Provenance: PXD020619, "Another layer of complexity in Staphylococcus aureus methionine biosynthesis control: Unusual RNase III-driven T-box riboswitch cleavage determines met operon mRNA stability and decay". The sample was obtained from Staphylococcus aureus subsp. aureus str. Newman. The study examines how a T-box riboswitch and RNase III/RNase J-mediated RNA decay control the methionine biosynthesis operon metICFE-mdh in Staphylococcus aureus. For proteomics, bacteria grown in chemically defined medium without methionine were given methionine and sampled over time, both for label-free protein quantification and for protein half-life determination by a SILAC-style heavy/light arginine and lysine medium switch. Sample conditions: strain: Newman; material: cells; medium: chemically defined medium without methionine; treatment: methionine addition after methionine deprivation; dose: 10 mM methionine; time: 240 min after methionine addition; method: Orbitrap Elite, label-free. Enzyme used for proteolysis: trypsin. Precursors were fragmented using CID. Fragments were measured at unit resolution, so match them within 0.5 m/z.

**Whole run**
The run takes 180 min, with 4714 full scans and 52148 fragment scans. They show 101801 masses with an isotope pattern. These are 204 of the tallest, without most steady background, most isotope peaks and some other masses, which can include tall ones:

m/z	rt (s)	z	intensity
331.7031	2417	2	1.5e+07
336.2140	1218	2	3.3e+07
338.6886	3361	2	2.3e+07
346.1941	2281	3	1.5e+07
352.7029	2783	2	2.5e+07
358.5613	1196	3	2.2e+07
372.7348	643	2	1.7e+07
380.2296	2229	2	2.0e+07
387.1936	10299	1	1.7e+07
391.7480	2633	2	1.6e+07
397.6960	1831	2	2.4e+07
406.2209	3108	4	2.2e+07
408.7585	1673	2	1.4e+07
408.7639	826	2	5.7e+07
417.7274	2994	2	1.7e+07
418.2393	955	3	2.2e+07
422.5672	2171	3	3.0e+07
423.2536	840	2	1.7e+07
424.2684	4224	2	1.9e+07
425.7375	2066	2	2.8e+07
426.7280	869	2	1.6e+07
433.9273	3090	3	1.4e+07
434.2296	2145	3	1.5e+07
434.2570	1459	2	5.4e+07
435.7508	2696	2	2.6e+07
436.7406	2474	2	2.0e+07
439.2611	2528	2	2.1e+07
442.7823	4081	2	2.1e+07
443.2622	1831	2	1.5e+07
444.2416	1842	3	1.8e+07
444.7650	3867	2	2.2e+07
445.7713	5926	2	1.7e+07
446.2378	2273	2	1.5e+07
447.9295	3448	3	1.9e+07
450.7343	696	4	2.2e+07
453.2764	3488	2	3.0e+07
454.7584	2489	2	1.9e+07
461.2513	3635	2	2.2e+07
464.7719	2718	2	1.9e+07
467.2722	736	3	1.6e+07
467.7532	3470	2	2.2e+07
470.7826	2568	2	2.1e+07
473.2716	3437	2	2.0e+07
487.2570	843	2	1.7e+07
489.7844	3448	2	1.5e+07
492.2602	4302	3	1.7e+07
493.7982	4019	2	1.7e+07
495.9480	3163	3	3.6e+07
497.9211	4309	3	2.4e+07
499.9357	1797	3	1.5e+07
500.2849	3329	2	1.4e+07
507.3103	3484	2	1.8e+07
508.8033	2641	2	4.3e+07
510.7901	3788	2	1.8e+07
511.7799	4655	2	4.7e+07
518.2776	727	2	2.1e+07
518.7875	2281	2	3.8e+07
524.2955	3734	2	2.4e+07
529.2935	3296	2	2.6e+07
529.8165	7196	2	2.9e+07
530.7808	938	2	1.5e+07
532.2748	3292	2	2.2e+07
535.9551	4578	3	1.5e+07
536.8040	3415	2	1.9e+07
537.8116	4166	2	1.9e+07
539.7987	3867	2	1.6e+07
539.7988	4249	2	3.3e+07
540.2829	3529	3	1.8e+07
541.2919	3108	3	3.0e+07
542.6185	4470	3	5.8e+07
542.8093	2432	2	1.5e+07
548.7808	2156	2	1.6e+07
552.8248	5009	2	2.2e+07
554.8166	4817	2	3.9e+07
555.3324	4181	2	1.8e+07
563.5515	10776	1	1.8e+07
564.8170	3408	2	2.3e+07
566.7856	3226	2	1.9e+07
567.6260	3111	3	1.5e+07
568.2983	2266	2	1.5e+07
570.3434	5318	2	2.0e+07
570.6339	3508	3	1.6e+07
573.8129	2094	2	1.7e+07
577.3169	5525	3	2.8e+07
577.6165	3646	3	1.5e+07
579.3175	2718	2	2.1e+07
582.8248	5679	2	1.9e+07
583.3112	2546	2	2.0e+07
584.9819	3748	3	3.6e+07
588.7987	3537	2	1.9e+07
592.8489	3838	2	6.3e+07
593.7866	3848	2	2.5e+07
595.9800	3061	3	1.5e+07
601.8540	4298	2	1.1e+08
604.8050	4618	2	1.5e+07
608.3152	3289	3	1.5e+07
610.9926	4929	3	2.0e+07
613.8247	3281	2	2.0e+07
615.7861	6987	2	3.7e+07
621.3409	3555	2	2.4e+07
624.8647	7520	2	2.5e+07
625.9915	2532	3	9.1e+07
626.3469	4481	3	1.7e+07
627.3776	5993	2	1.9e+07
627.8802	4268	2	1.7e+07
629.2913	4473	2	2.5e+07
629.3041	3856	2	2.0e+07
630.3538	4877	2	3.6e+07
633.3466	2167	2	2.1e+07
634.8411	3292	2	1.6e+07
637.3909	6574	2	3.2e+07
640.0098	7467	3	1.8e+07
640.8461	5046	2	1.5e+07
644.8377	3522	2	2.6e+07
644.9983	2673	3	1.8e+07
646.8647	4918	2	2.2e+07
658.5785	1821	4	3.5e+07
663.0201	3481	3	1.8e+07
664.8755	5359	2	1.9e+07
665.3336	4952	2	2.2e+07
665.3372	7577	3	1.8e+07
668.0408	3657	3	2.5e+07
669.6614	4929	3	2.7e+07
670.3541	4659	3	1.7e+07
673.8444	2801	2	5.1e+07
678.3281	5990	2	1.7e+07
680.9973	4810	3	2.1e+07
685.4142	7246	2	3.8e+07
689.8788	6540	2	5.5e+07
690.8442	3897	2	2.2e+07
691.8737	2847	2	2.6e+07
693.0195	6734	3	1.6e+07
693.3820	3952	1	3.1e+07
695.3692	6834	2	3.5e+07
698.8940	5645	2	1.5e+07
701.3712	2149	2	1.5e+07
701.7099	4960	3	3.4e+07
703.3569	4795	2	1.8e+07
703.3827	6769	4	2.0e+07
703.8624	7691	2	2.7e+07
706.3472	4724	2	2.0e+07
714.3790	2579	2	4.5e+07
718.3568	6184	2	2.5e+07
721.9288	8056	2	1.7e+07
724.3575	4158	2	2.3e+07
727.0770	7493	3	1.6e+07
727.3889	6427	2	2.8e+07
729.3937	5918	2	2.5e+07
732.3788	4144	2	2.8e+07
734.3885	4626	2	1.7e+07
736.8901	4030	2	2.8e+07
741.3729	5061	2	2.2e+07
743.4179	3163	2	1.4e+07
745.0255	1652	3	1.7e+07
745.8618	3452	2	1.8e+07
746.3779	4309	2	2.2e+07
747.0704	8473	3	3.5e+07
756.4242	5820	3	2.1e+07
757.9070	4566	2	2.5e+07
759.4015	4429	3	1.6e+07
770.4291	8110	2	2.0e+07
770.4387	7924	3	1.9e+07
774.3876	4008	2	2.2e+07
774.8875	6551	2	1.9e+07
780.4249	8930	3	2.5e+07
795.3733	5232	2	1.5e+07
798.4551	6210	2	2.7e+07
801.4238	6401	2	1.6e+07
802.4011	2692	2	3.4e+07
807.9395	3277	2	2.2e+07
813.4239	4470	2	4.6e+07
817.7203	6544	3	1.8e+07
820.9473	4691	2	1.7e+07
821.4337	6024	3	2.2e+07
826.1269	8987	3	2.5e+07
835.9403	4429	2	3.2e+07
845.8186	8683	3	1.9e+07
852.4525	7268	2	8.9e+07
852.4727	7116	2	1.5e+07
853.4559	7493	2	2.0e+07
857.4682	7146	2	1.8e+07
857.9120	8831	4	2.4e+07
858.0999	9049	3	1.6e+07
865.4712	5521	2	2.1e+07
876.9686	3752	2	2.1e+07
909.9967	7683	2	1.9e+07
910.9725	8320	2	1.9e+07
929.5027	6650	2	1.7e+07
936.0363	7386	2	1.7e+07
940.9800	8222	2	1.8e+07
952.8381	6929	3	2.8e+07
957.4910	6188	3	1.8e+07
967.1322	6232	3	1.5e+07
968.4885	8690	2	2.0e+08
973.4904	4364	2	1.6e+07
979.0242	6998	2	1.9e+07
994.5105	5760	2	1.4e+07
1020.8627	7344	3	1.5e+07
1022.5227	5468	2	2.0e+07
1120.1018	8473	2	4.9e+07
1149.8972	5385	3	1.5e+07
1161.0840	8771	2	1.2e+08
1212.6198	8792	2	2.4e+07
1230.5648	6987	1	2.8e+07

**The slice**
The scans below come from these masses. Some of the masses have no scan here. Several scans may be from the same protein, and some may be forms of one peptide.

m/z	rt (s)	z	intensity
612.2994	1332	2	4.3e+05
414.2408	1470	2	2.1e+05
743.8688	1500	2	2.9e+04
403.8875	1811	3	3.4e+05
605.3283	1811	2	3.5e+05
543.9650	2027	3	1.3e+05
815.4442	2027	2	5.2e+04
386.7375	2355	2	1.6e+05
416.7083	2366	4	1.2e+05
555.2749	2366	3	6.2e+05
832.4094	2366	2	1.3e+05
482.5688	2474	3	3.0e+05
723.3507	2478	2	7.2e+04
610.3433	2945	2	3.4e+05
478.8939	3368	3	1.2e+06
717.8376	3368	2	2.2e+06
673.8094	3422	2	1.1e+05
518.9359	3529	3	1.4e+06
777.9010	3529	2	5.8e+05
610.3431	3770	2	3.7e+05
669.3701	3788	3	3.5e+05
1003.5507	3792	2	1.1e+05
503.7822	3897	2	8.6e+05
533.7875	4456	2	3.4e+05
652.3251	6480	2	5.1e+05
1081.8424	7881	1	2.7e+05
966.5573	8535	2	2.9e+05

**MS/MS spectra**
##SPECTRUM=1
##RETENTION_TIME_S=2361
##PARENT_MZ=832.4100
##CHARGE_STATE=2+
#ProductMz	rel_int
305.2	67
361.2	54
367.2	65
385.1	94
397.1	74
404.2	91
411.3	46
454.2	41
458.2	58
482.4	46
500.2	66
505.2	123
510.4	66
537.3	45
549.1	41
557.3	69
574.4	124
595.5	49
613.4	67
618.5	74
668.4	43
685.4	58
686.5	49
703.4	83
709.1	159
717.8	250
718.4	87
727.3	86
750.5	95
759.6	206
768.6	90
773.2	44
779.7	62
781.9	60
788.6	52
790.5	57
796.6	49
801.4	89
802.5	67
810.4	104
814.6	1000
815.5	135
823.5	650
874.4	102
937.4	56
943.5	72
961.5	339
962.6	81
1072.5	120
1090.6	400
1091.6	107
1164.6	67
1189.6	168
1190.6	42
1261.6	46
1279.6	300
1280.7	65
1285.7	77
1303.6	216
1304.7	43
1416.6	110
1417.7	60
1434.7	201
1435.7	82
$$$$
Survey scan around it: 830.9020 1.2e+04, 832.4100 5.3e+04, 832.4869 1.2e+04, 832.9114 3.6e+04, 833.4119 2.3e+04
Best candidate: TKMNVESFNLDHTK
Estimated confidence: 0.99
Source protein: S-ribosylhomocysteine lyase (luxS, A6QIX8)
Marked peaks: 385.1 is y(3) +HTK | 500.2 is y(4) +D | 613.4 is y(5) +L | 727.3 is y(6) +N | 874.4 is y(7) +F | 961.5 is y(8) +S | 1090.6 is y(9) +E | 1189.6 is y(10) +V | 1303.6 is y(11) +N | 1434.7 is y(12) +M | 717.8 is y(12)^2 | 781.9 is y(13)^2 +K | 361.2 is b(3) +TKM | 574.4 is b(5) +NV | 703.4 is b(6) +E | 790.5 is b(7) +S | 937.4 is b(8) +F | 1164.6 is b(10) +NL | 1279.6 is b(11) +D | 1416.6 is b(12) +H | 759.6 is b(13)^2 +T | 367.2 is y(3)-18 | 943.5 is y(8)-18 | 1072.5 is y(9)-18 | 1285.7 is y(11)-18 | 458.2 is b(4)-17 | 557.3 is b(5)-17 | 685.4 is b(6)-18 | 1261.6 is b(11)-18 | 709.1 is b(12)^2 or y(12)-18^2 | 823.5 is prec-18^2 | 962.6 is y(8) isotope | 1091.6 is y(9) isotope | 1190.6 is y(10) isotope | 1280.7 is b(11) isotope | 1304.7 is y(11) isotope | 1435.7 is y(12) isotope

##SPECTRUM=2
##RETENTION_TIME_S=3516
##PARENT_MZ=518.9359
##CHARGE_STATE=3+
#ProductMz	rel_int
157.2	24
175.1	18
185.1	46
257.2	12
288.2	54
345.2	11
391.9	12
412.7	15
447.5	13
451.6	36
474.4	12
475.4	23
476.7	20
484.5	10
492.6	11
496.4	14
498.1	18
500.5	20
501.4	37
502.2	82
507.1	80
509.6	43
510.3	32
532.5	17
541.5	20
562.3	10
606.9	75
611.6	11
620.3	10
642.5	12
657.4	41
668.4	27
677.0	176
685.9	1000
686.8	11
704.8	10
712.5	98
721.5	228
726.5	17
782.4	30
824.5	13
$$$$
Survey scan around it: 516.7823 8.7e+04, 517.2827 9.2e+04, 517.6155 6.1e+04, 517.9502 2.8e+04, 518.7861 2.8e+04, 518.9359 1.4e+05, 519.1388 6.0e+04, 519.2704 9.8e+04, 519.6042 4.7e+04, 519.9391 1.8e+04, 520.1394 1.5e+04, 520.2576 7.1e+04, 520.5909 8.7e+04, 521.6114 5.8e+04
Best candidate: LAGTMEGLNGDVIHK
Estimated confidence: 0.99
Source protein: S-ribosylhomocysteine lyase (luxS, A6QIX8)
Marked peaks: 668.4 is y(6) | 782.4 is y(7) +N | 606.9 is y(11)^2 | 657.4 is y(12)^2 +T | 685.9 is y(13)^2 +G | 721.5 is y(14)^2 +A | 185.1 is b(2) +LA | 677.0 is y(13)-18^2 | 712.5 is y(14)-18^2 | 157.2 is a(2)

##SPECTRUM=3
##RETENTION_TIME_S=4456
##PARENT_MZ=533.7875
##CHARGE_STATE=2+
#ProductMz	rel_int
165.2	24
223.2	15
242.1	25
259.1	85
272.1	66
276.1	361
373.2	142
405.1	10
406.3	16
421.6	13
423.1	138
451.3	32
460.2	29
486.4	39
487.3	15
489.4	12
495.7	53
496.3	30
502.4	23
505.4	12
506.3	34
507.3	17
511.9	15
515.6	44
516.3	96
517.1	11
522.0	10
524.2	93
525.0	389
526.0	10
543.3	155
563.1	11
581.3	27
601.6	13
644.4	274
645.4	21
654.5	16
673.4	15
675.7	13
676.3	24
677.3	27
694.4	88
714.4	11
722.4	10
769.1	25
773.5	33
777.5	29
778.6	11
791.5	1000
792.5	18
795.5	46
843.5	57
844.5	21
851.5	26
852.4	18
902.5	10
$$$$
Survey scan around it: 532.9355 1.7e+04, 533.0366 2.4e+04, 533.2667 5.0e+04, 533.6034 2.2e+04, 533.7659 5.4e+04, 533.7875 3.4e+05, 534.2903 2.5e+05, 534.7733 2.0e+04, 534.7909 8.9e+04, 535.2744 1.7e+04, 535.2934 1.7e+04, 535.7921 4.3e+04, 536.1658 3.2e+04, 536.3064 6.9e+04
Best candidate: FQFTGLTPR
Estimated confidence: 0.99
Source protein: Staphopain A (sspP, P65825)
Marked peaks: 272.1 is y(2) +PR | 373.2 is y(3) +T | 486.4 is y(4) +L | 543.3 is y(5) +G | 644.4 is y(6) +T | 791.5 is y(7) +F | 460.2 is y(8)^2 +Q | 276.1 is b(2) +FQ | 423.1 is b(3) +F | 524.2 is b(4) +T | 581.3 is b(5) +G | 694.4 is b(6) +L | 795.5 is b(7) +T | 773.5 is y(7)-18 | 451.3 is y(8)-18^2 | 259.1 is b(2)-17 | 506.3 is b(4)-18 | 676.3 is b(6)-18 | 677.3 is b(6)-17 | 777.5 is b(7)-18 | 496.3 is a(4) | 525.0 is prec-18^2 | 487.3 is y(4) isotope | 645.4 is y(6) isotope | 778.6 is b(7)-18 isotope | 792.5 is y(7) isotope

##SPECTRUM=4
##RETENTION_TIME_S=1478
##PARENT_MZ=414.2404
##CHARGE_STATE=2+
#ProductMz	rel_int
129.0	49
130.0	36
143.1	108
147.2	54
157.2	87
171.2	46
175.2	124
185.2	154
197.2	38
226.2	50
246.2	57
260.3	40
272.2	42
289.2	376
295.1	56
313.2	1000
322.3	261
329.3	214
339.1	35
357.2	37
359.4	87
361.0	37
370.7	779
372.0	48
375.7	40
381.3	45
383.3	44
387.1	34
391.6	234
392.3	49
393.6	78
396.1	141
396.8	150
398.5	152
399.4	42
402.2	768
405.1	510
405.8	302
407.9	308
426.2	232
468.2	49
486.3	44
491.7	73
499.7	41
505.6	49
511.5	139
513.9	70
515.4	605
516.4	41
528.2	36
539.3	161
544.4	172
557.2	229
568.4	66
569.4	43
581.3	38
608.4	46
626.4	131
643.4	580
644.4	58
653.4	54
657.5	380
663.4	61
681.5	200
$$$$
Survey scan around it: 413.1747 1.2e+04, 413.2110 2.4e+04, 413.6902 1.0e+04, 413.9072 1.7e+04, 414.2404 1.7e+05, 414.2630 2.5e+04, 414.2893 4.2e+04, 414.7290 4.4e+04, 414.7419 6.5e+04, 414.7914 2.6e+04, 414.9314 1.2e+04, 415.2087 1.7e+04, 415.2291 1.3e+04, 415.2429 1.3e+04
Best candidate: SPQLLNR
Estimated confidence: 0.99
Source protein: Staphopain A (sspP, P65825)
Marked peaks: 175.2 is y(1) +R | 289.2 is y(2) +N | 402.2 is y(3) +L | 515.4 is y(4) +L | 643.4 is y(5) +Q | 322.3 is y(5)^2 | 370.7 is y(6)^2 +P | 185.2 is b(2) +SP | 313.2 is b(3) +Q | 426.2 is b(4) +L | 539.3 is b(5) +L | 653.4 is b(6) +N | 272.2 is y(2)-17 | 626.4 is y(5)-17 | 295.1 is b(3)-18 | 157.2 is a(2) or y(1)-18 | 405.1 is prec-18^2 | 516.4 is y(4) isotope | 644.4 is y(5) isotope

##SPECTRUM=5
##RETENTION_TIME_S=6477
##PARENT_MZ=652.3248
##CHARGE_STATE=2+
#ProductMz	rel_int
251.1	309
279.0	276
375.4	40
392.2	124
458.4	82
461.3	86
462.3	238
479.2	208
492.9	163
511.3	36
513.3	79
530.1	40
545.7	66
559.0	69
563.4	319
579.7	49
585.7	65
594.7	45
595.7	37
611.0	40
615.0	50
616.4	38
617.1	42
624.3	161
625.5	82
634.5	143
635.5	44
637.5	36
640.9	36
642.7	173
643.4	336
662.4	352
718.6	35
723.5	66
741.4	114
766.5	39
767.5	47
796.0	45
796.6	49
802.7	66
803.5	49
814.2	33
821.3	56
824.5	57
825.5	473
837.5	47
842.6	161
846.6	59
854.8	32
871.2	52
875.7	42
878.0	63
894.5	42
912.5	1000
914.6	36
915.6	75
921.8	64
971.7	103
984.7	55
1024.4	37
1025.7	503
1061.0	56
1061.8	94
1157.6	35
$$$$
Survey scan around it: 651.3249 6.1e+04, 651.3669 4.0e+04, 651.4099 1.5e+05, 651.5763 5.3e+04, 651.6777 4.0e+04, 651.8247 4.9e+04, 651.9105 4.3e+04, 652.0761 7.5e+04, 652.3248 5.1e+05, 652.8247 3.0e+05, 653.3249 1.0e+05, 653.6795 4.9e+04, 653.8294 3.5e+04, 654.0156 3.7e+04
Best candidate: DYLSYVTSLDK
Estimated confidence: 0.99
Source protein: Staphopain A (sspP, P65825)
Marked peaks: 375.4 is y(3) +LDK | 462.3 is y(4) +S | 563.4 is y(5) +T | 662.4 is y(6) +V | 825.5 is y(7) +Y | 912.5 is y(8) +S | 1025.7 is y(9) +L | 513.3 is y(9)^2 | 279.0 is b(2) +DY | 392.2 is b(3) +L | 479.2 is b(4) +S | 741.4 is b(6) +YV | 842.6 is b(7) +T | 1157.6 is b(10) +SLD | 894.5 is y(8)-18 | 461.3 is b(4)-18 | 624.3 is b(5)-18 | 723.5 is b(6)-18 | 824.5 is b(7)-18 | 251.1 is a(2) | 643.4 is prec-18^2

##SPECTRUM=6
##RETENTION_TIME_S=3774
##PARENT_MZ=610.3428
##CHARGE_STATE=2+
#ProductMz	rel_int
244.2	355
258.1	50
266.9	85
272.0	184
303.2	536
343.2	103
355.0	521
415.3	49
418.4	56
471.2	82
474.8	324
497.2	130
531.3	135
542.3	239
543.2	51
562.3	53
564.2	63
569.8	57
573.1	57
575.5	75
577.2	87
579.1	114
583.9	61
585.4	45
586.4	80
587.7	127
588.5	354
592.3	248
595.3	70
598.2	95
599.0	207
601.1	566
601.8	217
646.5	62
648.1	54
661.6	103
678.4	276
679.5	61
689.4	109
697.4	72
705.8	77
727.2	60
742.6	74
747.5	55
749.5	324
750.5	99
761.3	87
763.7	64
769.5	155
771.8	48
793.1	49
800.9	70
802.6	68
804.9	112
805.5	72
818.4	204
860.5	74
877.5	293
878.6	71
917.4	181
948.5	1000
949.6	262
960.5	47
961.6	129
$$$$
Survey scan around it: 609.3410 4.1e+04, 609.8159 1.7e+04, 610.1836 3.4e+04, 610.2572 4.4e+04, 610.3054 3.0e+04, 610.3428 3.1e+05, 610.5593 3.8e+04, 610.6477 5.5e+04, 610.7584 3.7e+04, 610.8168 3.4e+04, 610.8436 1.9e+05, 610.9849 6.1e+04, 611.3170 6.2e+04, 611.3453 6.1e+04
Best candidate: [Carbamidomethyl]-TIAQAFLDKR
Estimated confidence: 0.65
Source protein: S-ribosylhomocysteine lyase (luxS, A6QIX8), if the peptide is right
Marked peaks: 303.2 is y(2) +KR | 418.4 is y(3) +D | 531.3 is y(4) +L | 678.4 is y(5) +F | 749.5 is y(6) +A | 877.5 is y(7) +Q | 948.5 is y(8) +A | 474.8 is y(8)^2 | 343.2 is b(3) +[Carbamidomethyl]-TIA | 471.2 is b(4) +Q | 542.3 is b(5) +A | 689.4 is b(6) +F | 802.6 is b(7) +L | 917.4 is b(8) +D | 860.5 is y(7)-17 | 244.2 is a(2) | 601.1 is prec-18^2 | 543.2 is b(5) isotope | 679.5 is y(5) isotope | 750.5 is y(6) isotope | 878.6 is y(7) isotope | 949.6 is y(8) isotope

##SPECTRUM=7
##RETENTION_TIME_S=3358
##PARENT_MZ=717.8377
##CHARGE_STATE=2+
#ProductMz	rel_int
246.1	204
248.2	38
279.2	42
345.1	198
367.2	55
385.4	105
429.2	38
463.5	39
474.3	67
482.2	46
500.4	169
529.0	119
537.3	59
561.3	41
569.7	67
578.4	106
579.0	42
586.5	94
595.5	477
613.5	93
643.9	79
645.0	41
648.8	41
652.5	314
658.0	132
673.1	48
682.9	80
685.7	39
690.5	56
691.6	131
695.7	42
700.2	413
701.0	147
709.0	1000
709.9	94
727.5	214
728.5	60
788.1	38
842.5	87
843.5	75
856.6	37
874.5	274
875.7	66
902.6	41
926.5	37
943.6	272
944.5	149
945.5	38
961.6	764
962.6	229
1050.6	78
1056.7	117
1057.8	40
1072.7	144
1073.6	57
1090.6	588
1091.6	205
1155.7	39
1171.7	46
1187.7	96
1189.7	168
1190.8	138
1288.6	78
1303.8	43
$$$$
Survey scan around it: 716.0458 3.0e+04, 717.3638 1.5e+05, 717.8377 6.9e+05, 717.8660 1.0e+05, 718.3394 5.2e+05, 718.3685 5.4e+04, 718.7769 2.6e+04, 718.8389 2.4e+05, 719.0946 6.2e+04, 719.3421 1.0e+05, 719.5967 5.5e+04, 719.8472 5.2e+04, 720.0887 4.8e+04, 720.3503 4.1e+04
Compared with scan 1, this peptide measures about 229.14 Da lighter. Shared peaks include scan 1's y(4), y(5), y(6), y(7), y(8), y(9), y(10) and y(11). Moved by the same mass: scan 1's b(5) to 345.1 (b(3) here), b(6) to 474.3 (b(4) here), b(7) to 561.3 (b(5) here), b(11) to 1050.6 (b(9) here), b(12) to 1187.7 (b(10) here).
Best candidate: MNVESFNLDHTK
Estimated confidence: 0.99
Source protein: S-ribosylhomocysteine lyase (luxS, A6QIX8)
Marked peaks: 248.2 is y(2) +TK | 385.4 is y(3) +H | 500.4 is y(4) +D | 613.5 is y(5) +L | 727.5 is y(6) +N | 874.5 is y(7) +F | 961.6 is y(8) +S | 1090.6 is y(9) +E | 1189.7 is y(10) +V | 595.5 is y(10)^2 | 1303.8 is y(11) +N | 652.5 is y(11)^2 | 246.1 is b(2) +MN | 345.1 is b(3) +V | 474.3 is b(4) +E | 561.3 is b(5) +S | 1050.6 is b(9) | 1187.7 is b(10) +H | 1288.6 is b(11) +T | 367.2 is y(3)-18 | 856.6 is y(7)-18 | 943.6 is y(8)-18 | 1072.7 is y(9)-18 | 1171.7 is y(10)-18 | 586.5 is y(10)-18^2 | 690.5 is b(6)-18 | 709.0 is prec-18^2 | 728.5 is y(6) isotope | 875.7 is y(7) isotope | 962.6 is y(8) isotope | 1091.6 is y(9) isotope | 1190.8 is y(10) isotope

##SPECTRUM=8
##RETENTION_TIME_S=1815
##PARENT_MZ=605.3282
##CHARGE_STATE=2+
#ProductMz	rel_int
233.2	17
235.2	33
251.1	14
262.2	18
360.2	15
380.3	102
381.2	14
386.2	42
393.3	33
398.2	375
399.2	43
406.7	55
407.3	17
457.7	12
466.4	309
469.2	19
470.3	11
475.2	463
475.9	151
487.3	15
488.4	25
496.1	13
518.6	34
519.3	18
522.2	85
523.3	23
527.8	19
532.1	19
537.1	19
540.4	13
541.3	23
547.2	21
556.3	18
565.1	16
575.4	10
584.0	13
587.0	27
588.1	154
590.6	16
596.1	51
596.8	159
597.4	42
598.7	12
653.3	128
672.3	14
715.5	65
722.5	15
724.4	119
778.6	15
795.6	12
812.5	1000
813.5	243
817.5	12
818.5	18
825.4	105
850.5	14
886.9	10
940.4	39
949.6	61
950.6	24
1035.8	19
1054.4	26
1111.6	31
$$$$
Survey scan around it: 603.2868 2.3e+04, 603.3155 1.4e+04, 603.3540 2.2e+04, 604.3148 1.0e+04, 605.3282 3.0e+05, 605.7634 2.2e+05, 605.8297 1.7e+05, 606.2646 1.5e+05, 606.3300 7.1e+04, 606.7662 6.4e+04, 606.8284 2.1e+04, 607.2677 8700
Best candidate: FLHPNLQGQR
Estimated confidence: 0.99
Source protein: Staphopain A (sspP, P65825)
Marked peaks: 488.4 is y(4) | 715.5 is y(6) +NL | 812.5 is y(7) +P | 406.7 is y(7)^2 | 949.6 is y(8) +H | 475.2 is y(8)^2 | 398.2 is b(3) +FLH | 380.3 is b(3)-18 | 381.2 is b(3)-18 isotope | 399.2 is b(3) isotope | 813.5 is y(7) isotope | 950.6 is y(8) isotope

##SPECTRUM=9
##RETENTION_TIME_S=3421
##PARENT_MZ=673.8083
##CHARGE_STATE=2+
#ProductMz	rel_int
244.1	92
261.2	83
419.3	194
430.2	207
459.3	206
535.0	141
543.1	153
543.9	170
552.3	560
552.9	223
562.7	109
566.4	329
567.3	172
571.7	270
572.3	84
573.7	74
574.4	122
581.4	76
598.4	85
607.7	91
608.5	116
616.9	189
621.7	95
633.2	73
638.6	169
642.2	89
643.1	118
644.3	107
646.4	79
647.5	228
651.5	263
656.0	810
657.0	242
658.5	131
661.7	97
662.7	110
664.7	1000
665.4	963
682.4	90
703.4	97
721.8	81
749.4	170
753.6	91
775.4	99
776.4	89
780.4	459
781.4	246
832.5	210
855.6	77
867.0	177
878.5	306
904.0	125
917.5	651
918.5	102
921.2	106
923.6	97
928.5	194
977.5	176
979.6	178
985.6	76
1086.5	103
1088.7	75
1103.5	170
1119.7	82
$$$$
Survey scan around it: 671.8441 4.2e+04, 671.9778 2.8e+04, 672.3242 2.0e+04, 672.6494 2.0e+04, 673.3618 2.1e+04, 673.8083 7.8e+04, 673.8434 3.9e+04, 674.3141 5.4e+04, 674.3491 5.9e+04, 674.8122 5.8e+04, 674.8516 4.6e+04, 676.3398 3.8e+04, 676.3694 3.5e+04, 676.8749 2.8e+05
Best candidate: no confident match

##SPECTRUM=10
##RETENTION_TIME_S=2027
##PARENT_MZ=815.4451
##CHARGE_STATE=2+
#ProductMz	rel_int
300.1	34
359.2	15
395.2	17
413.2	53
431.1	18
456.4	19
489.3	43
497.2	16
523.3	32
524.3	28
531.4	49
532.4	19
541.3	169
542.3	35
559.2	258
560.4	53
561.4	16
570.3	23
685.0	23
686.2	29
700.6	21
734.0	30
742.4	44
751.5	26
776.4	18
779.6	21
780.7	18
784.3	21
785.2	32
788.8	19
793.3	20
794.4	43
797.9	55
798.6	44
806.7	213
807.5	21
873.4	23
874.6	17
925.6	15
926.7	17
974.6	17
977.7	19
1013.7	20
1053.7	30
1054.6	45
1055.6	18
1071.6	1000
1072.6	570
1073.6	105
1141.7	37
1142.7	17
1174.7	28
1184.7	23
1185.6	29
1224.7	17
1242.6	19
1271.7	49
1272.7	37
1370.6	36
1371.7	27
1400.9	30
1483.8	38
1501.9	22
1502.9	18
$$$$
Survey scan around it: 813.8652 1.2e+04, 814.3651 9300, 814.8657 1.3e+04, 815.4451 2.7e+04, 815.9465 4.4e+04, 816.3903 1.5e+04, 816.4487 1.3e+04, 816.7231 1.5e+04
Best candidate: KTESIPTGNNVTQLK
Estimated confidence: 0.99
Source protein: Staphopain A (sspP, P65825)
Marked peaks: 489.3 is y(4) | 873.4 is y(8) | 1071.6 is y(10) +PT | 1184.7 is y(11) +I | 1271.7 is y(12) +S | 1501.9 is y(14) +TE | 751.5 is y(14)^2 | 359.2 is b(3) +KTE | 559.2 is b(5) +SI | 1141.7 is b(11) | 1242.6 is b(12) +T | 1370.6 is b(13) +Q | 570.3 is y(5)-18 | 1053.7 is y(10)-18 | 1054.6 is y(10)-17 | 541.3 is b(5)-18 | 1224.7 is b(12)-18 | 531.4 is a(5) | 806.7 is prec-18^2 | 560.4 is b(5) isotope | 1055.6 is y(10)-17 isotope | 1072.6 is y(10) isotope | 1142.7 is b(11) isotope | 1272.7 is y(12) isotope | 1371.7 is b(13) isotope | 1502.9 is y(14) isotope

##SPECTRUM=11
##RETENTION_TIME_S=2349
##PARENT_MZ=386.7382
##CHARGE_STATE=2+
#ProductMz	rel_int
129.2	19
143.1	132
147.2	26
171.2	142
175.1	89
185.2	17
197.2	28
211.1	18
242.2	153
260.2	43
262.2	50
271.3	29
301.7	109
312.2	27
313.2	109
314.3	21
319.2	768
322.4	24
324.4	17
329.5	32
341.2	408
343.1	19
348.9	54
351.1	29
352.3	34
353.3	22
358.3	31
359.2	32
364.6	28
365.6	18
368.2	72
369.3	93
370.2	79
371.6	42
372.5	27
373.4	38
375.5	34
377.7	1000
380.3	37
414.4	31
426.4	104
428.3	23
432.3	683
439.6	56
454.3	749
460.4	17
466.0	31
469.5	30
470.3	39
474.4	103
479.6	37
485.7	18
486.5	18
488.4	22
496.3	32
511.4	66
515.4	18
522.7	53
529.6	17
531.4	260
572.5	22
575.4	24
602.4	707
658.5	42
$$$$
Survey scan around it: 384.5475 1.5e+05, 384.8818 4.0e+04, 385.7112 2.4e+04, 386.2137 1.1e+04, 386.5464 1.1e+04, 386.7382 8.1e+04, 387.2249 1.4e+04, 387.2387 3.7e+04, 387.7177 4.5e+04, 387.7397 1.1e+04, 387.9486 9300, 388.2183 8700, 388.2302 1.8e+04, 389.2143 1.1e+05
Best candidate: GIAVLGSR
Estimated confidence: 0.99
Source protein: Staphopain A (sspP, P65825)
Marked peaks: 175.1 is y(1) +R | 262.2 is y(2) +S | 319.2 is y(3) +G | 432.3 is y(4) +L | 531.4 is y(5) +V | 602.4 is y(6) +A | 301.7 is y(6)^2 | 171.2 is b(2) +GI | 242.2 is b(3) +A | 341.2 is b(4) +V | 454.3 is b(5) +L | 511.4 is b(6) +G | 143.1 is a(2) | 313.2 is a(4) | 426.4 is a(5) | 377.7 is prec-18^2

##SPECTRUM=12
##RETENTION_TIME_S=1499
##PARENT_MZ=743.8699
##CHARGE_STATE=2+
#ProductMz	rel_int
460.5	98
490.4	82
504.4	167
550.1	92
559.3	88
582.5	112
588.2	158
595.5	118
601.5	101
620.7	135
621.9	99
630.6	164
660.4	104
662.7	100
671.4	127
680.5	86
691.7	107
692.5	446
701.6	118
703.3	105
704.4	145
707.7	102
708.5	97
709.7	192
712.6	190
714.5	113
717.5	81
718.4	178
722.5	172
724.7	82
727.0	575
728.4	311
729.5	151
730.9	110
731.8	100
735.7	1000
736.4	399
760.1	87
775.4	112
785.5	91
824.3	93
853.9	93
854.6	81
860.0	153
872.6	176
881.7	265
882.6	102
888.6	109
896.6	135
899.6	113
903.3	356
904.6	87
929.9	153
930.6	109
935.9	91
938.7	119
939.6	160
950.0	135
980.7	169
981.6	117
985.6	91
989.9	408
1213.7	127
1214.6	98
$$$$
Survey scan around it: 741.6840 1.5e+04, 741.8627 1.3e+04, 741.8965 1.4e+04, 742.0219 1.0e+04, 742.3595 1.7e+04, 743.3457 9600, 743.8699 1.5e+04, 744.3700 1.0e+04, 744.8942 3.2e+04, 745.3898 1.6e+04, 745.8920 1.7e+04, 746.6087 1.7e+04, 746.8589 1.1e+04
Best candidate: unknown

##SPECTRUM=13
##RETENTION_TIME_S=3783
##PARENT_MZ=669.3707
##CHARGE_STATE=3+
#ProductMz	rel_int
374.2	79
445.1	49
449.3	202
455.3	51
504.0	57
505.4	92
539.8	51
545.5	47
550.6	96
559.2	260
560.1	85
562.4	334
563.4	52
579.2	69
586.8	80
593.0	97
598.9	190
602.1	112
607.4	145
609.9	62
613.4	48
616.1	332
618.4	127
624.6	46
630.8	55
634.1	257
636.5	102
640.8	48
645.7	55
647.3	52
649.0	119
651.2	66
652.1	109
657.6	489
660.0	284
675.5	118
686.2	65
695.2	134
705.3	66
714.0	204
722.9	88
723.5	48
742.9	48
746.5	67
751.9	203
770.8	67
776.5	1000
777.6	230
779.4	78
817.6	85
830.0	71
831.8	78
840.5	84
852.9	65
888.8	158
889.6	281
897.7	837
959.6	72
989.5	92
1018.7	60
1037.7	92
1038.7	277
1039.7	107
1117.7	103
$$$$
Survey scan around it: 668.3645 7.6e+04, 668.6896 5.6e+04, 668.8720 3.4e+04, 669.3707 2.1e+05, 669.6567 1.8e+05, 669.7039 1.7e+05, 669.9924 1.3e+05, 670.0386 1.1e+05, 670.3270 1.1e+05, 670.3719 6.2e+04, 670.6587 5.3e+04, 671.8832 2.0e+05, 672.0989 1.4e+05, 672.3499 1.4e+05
Best candidate: VLNQYKDQQITILTNSK
Estimated confidence: 0.99
Source protein: Staphopain A (sspP, P65825)
Marked peaks: 449.3 is y(4) | 562.4 is y(5) +L | 675.5 is y(6) +I | 776.5 is y(7) +T | 889.6 is y(8) +I | 695.2 is y(12)^2 | 840.5 is y(14)^2 +QY | 897.7 is y(15)^2 +N | 598.9 is y(15)^3 | 636.5 is y(16)^3 +L | 455.3 is b(4) | 618.4 is b(5) +Y | 746.5 is b(6) +K | 989.5 is b(8) +DQ | 1117.7 is b(9) +Q | 616.1 is b(10)^2 +I | 722.9 is b(12)^2 +TI | 830.0 is b(14)^2 +LT | 550.6 is b(9)-18^2 | 657.6 is b(11)-18^2 | 714.0 is b(12)-18^2 | 563.4 is y(5) isotope | 777.6 is y(7) isotope

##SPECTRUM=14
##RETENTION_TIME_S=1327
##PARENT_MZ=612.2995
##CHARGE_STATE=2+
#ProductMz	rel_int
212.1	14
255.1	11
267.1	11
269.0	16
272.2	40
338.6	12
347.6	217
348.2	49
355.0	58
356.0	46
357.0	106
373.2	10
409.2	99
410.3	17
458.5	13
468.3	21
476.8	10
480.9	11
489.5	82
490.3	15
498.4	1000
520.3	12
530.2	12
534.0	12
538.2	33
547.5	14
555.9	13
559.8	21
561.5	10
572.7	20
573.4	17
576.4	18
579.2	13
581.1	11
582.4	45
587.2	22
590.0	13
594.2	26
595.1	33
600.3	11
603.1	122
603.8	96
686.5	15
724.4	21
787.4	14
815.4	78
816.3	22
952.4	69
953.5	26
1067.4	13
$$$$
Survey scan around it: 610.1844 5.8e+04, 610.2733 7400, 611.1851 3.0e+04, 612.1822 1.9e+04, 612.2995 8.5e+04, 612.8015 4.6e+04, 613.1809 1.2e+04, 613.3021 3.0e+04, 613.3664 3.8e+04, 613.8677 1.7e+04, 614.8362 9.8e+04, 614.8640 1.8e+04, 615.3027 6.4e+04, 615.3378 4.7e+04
Best candidate: none found

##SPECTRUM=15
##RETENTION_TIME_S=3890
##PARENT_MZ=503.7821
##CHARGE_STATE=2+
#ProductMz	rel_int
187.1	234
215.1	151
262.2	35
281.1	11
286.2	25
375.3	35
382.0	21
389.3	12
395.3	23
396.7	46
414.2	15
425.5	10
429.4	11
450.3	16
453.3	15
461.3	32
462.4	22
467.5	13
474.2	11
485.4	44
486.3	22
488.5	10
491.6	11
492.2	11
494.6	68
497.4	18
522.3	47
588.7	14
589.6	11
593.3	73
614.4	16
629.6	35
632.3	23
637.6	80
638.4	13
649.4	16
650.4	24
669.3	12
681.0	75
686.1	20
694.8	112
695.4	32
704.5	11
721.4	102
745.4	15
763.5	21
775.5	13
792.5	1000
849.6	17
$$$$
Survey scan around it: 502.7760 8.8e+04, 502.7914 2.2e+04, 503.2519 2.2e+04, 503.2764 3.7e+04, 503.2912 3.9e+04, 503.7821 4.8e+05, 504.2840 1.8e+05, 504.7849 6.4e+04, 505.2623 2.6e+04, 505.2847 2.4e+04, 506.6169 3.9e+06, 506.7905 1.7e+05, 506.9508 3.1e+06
Best candidate: TIAQAFLDK
Estimated confidence: 0.99
Source protein: S-ribosylhomocysteine lyase (luxS, A6QIX8)
Marked peaks: 262.2 is y(2) +DK | 375.3 is y(3) +L | 522.3 is y(4) +F | 593.3 is y(5) +A | 721.4 is y(6) +Q | 792.5 is y(7) +A | 396.7 is y(7)^2 | 215.1 is b(2) +TI | 286.2 is b(3) +A | 485.4 is b(5) +QA | 632.3 is b(6) +F | 187.1 is a(2)

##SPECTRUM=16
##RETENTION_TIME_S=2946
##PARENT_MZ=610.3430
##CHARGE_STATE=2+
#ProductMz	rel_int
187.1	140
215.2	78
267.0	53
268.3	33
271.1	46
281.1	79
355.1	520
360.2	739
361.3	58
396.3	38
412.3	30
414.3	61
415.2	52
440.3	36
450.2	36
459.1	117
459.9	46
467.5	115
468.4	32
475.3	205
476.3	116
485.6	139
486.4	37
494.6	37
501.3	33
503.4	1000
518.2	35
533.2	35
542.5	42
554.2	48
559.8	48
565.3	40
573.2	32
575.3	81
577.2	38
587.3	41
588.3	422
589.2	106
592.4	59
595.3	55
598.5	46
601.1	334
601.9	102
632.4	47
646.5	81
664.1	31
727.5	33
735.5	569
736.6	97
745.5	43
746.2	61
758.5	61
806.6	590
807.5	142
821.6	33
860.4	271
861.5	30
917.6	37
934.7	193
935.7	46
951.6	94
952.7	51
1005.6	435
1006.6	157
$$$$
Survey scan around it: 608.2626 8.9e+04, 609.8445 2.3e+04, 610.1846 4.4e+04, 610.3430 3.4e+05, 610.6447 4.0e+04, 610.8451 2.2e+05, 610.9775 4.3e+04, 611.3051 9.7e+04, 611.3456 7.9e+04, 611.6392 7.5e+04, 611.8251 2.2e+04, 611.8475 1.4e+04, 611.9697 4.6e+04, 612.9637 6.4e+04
Relative to scan 15, the neutral mass is about 213.12 Da heavier. The peaks in common include that scan's b(2) and b(6). Moved by the same mass: that scan's y(2) to 475.3 (y(3) here), y(3) to 588.3 (y(4) here), y(4) to 735.5 (y(5) here), y(5) to 806.6 (y(6) here), y(6) to 934.7 (y(7) here).
Best candidate: TIAQAFLDK[Carbamidomethyl]R
Estimated confidence: 0.75
Source protein: S-ribosylhomocysteine lyase (luxS, A6QIX8), if the peptide is right
Marked peaks: 360.2 is y(2) +K[Carbamidomethyl]R | 475.3 is y(3) +D | 588.3 is y(4) +L | 735.5 is y(5) +F | 806.6 is y(6) +A | 934.7 is y(7) +Q | 1005.6 is y(8) +A | 503.4 is y(8)^2 | 215.2 is b(2) +TI | 414.3 is b(4) +AQ | 632.4 is b(6) +AF | 745.5 is b(7) +L | 860.4 is b(8) +D | 917.6 is y(7)-17 | 268.3 is b(3)-18 | 396.3 is b(4)-18 | 727.5 is b(7)-18 | 187.1 is a(2) | 601.1 is prec-18^2 | 361.3 is y(2) isotope | 589.2 is y(4) isotope | 736.6 is y(5) isotope | 807.5 is y(6) isotope | 861.5 is b(8) isotope | 935.7 is y(7) isotope | 1006.6 is y(8) isotope

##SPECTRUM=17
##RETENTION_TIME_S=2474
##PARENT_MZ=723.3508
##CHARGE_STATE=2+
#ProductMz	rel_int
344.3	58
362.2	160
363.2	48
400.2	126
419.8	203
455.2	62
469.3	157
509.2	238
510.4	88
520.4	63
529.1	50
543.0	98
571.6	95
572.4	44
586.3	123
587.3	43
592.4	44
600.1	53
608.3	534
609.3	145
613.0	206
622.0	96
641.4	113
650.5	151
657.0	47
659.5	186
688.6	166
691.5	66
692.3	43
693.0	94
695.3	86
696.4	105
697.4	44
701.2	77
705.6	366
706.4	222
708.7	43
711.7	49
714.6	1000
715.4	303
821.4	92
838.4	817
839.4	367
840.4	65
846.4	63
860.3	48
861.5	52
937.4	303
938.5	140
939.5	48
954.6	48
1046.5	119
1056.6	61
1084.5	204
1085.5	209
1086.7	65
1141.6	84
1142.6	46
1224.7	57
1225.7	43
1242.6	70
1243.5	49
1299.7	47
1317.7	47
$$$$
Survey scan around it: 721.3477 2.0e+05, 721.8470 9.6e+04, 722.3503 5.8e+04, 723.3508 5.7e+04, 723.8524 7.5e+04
Best candidate: RNEWHDVFGTGK
Estimated confidence: 0.99
Source protein: S-ribosylhomocysteine lyase (luxS, A6QIX8)
Marked peaks: 362.2 is y(4) | 509.2 is y(5) +F | 608.3 is y(6) +V | 860.3 is y(8) +HD | 1046.5 is y(9) +W | 400.2 is b(3) +RNE | 586.3 is b(4) +W | 838.4 is b(6) +HD | 419.8 is b(6)^2 | 937.4 is b(7) +V | 469.3 is b(7)^2 | 1084.5 is b(8) +F | 543.0 is b(8)^2 | 1141.6 is b(9) +G | 1242.6 is b(10) +T | 622.0 is b(10)^2 | 1299.7 is b(11) +G | 650.5 is b(11)^2 | 344.3 is y(4)-18 | 821.4 is b(6)-17 | 1224.7 is b(10)-18 | 695.3 is a(5) | 714.6 is prec-18^2 | 363.2 is y(4) isotope | 510.4 is y(5) isotope | 587.3 is b(4) isotope | 609.3 is y(6) isotope | 839.4 is b(6) isotope | 938.5 is b(7) isotope | 1142.6 is b(9) isotope | 1243.5 is b(10) isotope

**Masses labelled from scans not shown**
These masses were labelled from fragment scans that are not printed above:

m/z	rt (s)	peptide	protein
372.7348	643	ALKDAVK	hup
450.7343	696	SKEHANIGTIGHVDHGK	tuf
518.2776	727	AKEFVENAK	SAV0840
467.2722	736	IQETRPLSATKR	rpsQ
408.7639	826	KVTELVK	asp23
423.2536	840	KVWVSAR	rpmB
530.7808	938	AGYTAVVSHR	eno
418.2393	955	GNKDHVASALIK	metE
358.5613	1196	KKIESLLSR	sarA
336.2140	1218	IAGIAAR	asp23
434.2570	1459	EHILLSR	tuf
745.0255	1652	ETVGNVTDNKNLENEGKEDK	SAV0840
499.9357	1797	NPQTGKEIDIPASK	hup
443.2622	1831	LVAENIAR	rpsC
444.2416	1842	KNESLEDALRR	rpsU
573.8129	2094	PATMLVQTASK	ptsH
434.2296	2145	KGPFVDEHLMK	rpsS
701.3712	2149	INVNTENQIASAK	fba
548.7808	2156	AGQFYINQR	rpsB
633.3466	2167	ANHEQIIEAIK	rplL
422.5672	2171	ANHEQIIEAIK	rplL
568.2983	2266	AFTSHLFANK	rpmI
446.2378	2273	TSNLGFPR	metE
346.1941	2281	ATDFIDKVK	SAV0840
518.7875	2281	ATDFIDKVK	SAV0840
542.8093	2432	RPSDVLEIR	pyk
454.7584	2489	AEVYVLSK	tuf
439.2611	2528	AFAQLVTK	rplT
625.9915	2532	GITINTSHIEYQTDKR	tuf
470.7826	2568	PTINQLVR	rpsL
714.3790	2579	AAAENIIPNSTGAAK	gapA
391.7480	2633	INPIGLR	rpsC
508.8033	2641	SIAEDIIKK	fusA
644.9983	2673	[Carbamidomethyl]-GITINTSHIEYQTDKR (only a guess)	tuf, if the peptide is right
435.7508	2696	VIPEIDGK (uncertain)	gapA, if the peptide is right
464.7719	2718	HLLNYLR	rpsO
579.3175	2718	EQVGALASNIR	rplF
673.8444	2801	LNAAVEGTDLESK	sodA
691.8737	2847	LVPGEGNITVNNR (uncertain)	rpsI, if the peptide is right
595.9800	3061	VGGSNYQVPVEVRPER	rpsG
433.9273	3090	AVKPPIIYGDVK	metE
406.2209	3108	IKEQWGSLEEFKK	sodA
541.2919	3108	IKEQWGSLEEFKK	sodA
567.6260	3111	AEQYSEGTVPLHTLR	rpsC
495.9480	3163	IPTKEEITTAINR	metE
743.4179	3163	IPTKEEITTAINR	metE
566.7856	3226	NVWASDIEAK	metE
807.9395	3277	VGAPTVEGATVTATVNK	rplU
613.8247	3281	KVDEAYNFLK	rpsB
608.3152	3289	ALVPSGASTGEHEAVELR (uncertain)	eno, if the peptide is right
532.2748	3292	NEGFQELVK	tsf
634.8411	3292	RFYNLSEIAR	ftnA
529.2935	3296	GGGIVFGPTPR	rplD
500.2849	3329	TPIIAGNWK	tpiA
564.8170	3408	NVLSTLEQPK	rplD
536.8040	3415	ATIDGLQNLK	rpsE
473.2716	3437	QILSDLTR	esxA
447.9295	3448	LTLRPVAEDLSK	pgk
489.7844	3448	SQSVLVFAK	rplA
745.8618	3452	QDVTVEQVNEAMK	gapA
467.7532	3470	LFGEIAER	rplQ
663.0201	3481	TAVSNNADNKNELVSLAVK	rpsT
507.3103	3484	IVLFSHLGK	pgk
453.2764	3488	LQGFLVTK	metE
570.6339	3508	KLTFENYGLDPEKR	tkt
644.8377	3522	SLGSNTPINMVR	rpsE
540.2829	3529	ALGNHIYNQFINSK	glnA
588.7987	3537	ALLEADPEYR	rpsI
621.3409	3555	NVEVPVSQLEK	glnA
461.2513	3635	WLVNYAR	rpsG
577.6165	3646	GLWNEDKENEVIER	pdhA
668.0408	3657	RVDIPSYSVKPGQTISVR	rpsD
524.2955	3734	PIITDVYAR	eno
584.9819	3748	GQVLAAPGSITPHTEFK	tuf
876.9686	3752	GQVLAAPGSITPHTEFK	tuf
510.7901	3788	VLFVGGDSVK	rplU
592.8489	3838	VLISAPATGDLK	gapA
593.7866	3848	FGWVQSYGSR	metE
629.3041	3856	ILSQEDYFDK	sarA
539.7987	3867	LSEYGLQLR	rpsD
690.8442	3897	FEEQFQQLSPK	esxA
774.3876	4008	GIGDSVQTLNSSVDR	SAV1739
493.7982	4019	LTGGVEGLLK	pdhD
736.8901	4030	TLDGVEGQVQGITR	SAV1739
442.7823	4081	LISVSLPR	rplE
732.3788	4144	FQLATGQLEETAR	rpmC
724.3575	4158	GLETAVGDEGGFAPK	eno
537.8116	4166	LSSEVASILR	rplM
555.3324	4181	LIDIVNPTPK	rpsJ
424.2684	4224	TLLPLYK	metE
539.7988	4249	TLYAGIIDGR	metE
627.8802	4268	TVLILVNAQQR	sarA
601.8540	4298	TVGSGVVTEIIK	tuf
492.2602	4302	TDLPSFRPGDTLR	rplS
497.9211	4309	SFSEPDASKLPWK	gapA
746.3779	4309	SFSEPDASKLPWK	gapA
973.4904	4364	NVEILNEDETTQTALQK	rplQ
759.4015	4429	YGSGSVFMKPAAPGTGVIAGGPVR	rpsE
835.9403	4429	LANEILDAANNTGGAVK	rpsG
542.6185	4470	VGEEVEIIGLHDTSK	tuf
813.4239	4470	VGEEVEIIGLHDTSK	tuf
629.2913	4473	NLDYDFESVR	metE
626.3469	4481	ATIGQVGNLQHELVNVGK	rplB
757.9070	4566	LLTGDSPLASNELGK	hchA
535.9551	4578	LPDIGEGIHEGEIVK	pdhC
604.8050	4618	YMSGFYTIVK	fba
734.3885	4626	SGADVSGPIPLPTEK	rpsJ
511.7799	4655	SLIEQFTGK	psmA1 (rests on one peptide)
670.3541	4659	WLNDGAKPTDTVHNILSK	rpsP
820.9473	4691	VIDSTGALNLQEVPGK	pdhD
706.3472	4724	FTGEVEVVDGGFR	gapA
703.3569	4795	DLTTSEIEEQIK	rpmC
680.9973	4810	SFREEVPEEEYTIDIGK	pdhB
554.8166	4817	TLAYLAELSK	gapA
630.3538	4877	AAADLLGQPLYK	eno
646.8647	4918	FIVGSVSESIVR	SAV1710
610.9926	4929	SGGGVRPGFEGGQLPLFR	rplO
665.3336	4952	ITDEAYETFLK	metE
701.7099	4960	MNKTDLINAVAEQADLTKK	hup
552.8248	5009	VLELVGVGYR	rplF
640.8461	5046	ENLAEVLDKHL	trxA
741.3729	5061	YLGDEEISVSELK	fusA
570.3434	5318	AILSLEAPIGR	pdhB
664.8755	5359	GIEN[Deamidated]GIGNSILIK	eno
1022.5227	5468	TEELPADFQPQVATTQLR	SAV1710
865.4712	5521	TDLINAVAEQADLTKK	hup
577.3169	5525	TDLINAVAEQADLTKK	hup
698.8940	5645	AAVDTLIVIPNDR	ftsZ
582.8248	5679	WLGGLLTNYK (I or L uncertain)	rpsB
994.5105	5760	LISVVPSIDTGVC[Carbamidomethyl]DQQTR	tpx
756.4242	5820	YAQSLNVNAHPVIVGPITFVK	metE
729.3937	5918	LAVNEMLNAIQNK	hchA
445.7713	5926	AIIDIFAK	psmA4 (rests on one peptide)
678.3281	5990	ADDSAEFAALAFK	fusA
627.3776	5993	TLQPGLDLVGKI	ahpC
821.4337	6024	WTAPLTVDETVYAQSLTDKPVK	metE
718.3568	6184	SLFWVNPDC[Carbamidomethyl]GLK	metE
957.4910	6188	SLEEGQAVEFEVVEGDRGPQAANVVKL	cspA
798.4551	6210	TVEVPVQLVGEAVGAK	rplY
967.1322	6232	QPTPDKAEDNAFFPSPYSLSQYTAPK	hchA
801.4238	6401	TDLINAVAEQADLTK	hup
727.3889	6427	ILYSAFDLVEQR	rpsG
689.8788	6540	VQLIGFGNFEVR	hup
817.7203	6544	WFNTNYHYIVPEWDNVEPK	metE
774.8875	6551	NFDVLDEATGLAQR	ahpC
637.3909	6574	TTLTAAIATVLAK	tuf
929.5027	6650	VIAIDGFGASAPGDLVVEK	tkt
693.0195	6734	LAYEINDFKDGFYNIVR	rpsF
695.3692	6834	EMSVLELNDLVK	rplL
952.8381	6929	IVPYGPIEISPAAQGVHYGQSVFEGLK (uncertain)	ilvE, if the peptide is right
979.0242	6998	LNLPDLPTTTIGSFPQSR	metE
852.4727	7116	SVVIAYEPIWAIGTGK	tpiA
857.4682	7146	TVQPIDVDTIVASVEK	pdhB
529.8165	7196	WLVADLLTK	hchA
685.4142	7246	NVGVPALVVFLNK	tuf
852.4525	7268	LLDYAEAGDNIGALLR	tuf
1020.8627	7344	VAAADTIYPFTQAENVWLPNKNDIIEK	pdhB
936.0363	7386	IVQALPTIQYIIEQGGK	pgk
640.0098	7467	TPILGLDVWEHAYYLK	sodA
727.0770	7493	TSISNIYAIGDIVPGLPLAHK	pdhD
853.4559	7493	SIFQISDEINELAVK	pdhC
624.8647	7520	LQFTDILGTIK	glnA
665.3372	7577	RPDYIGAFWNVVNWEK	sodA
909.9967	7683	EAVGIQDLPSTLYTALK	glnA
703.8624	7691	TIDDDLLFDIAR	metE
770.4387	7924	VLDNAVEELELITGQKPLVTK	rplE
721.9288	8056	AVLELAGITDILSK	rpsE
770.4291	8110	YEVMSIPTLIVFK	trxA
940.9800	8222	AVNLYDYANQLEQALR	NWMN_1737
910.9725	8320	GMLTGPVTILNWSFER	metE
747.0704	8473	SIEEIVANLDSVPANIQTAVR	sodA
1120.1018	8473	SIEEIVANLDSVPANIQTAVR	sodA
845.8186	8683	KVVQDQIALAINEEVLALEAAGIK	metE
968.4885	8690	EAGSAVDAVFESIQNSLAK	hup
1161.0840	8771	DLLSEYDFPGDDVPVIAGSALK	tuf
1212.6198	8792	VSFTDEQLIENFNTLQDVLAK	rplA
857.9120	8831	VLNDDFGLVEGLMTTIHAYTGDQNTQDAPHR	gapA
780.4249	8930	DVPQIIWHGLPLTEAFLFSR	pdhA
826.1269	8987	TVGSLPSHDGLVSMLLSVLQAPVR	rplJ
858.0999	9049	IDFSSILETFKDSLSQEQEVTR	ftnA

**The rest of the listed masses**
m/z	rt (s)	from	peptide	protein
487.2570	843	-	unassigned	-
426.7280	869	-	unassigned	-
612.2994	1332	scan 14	unassigned	-
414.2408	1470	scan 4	SPQLLNR	sspP
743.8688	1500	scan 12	unassigned	-
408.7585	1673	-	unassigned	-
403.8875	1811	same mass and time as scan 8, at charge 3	FLHPNLQGQR	sspP
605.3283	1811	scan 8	FLHPNLQGQR	sspP
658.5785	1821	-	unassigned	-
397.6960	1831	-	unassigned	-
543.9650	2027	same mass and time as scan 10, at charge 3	KTESIPTGNNVTQLK	sspP
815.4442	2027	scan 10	KTESIPTGNNVTQLK	sspP
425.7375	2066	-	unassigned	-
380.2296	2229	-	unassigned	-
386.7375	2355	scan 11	GIAVLGSR	sspP
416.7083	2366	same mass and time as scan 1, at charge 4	TKMNVESFNLDHTK	luxS
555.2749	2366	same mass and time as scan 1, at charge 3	TKMNVESFNLDHTK	luxS
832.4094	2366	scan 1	TKMNVESFNLDHTK	luxS
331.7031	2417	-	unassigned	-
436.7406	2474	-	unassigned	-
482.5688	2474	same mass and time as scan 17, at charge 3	RNEWHDVFGTGK	luxS
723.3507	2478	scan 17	RNEWHDVFGTGK	luxS
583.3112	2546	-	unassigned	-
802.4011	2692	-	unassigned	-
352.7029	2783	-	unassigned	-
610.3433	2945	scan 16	TIAQAFLDK[Carbamidomethyl]R (uncertain)	luxS, if the peptide is right
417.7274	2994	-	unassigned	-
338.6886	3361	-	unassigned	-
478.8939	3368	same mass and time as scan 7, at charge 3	MNVESFNLDHTK	luxS
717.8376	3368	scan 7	MNVESFNLDHTK	luxS
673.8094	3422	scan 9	unassigned	-
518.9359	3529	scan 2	LAGTMEGLNGDVIHK	luxS
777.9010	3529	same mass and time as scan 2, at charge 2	LAGTMEGLNGDVIHK	luxS
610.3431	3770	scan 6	[Carbamidomethyl]-TIAQAFLDKR (uncertain)	luxS, if the peptide is right
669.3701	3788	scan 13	VLNQYKDQQITILTNSK	sspP
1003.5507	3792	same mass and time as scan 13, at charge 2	VLNQYKDQQITILTNSK	sspP
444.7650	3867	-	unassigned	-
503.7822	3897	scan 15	TIAQAFLDK	luxS
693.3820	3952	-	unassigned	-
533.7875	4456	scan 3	FQFTGLTPR	sspP
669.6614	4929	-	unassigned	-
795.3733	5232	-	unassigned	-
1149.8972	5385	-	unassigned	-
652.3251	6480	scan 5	DYLSYVTSLDK	sspP
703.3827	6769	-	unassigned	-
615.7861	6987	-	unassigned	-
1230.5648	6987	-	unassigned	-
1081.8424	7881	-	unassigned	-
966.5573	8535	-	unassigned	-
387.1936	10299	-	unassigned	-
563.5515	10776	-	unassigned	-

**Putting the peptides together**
- Scans 1, 2, 7, 15 and 17: 5 peptides of S-ribosylhomocysteine lyase (luxS, A6QIX8). These scans cover residues 2-15, 23-37 and 136-156 of its 156 residues. Scans 6 and 16 may belong here too.
- Scans 3, 4, 5, 8, 10, 11 and 13: 7 peptides of Staphopain A (sspP, P65825). These scans cover residues 59-69, 139-155, 182-196, 264-282, 294-300 and 316-323 of its 388 residues.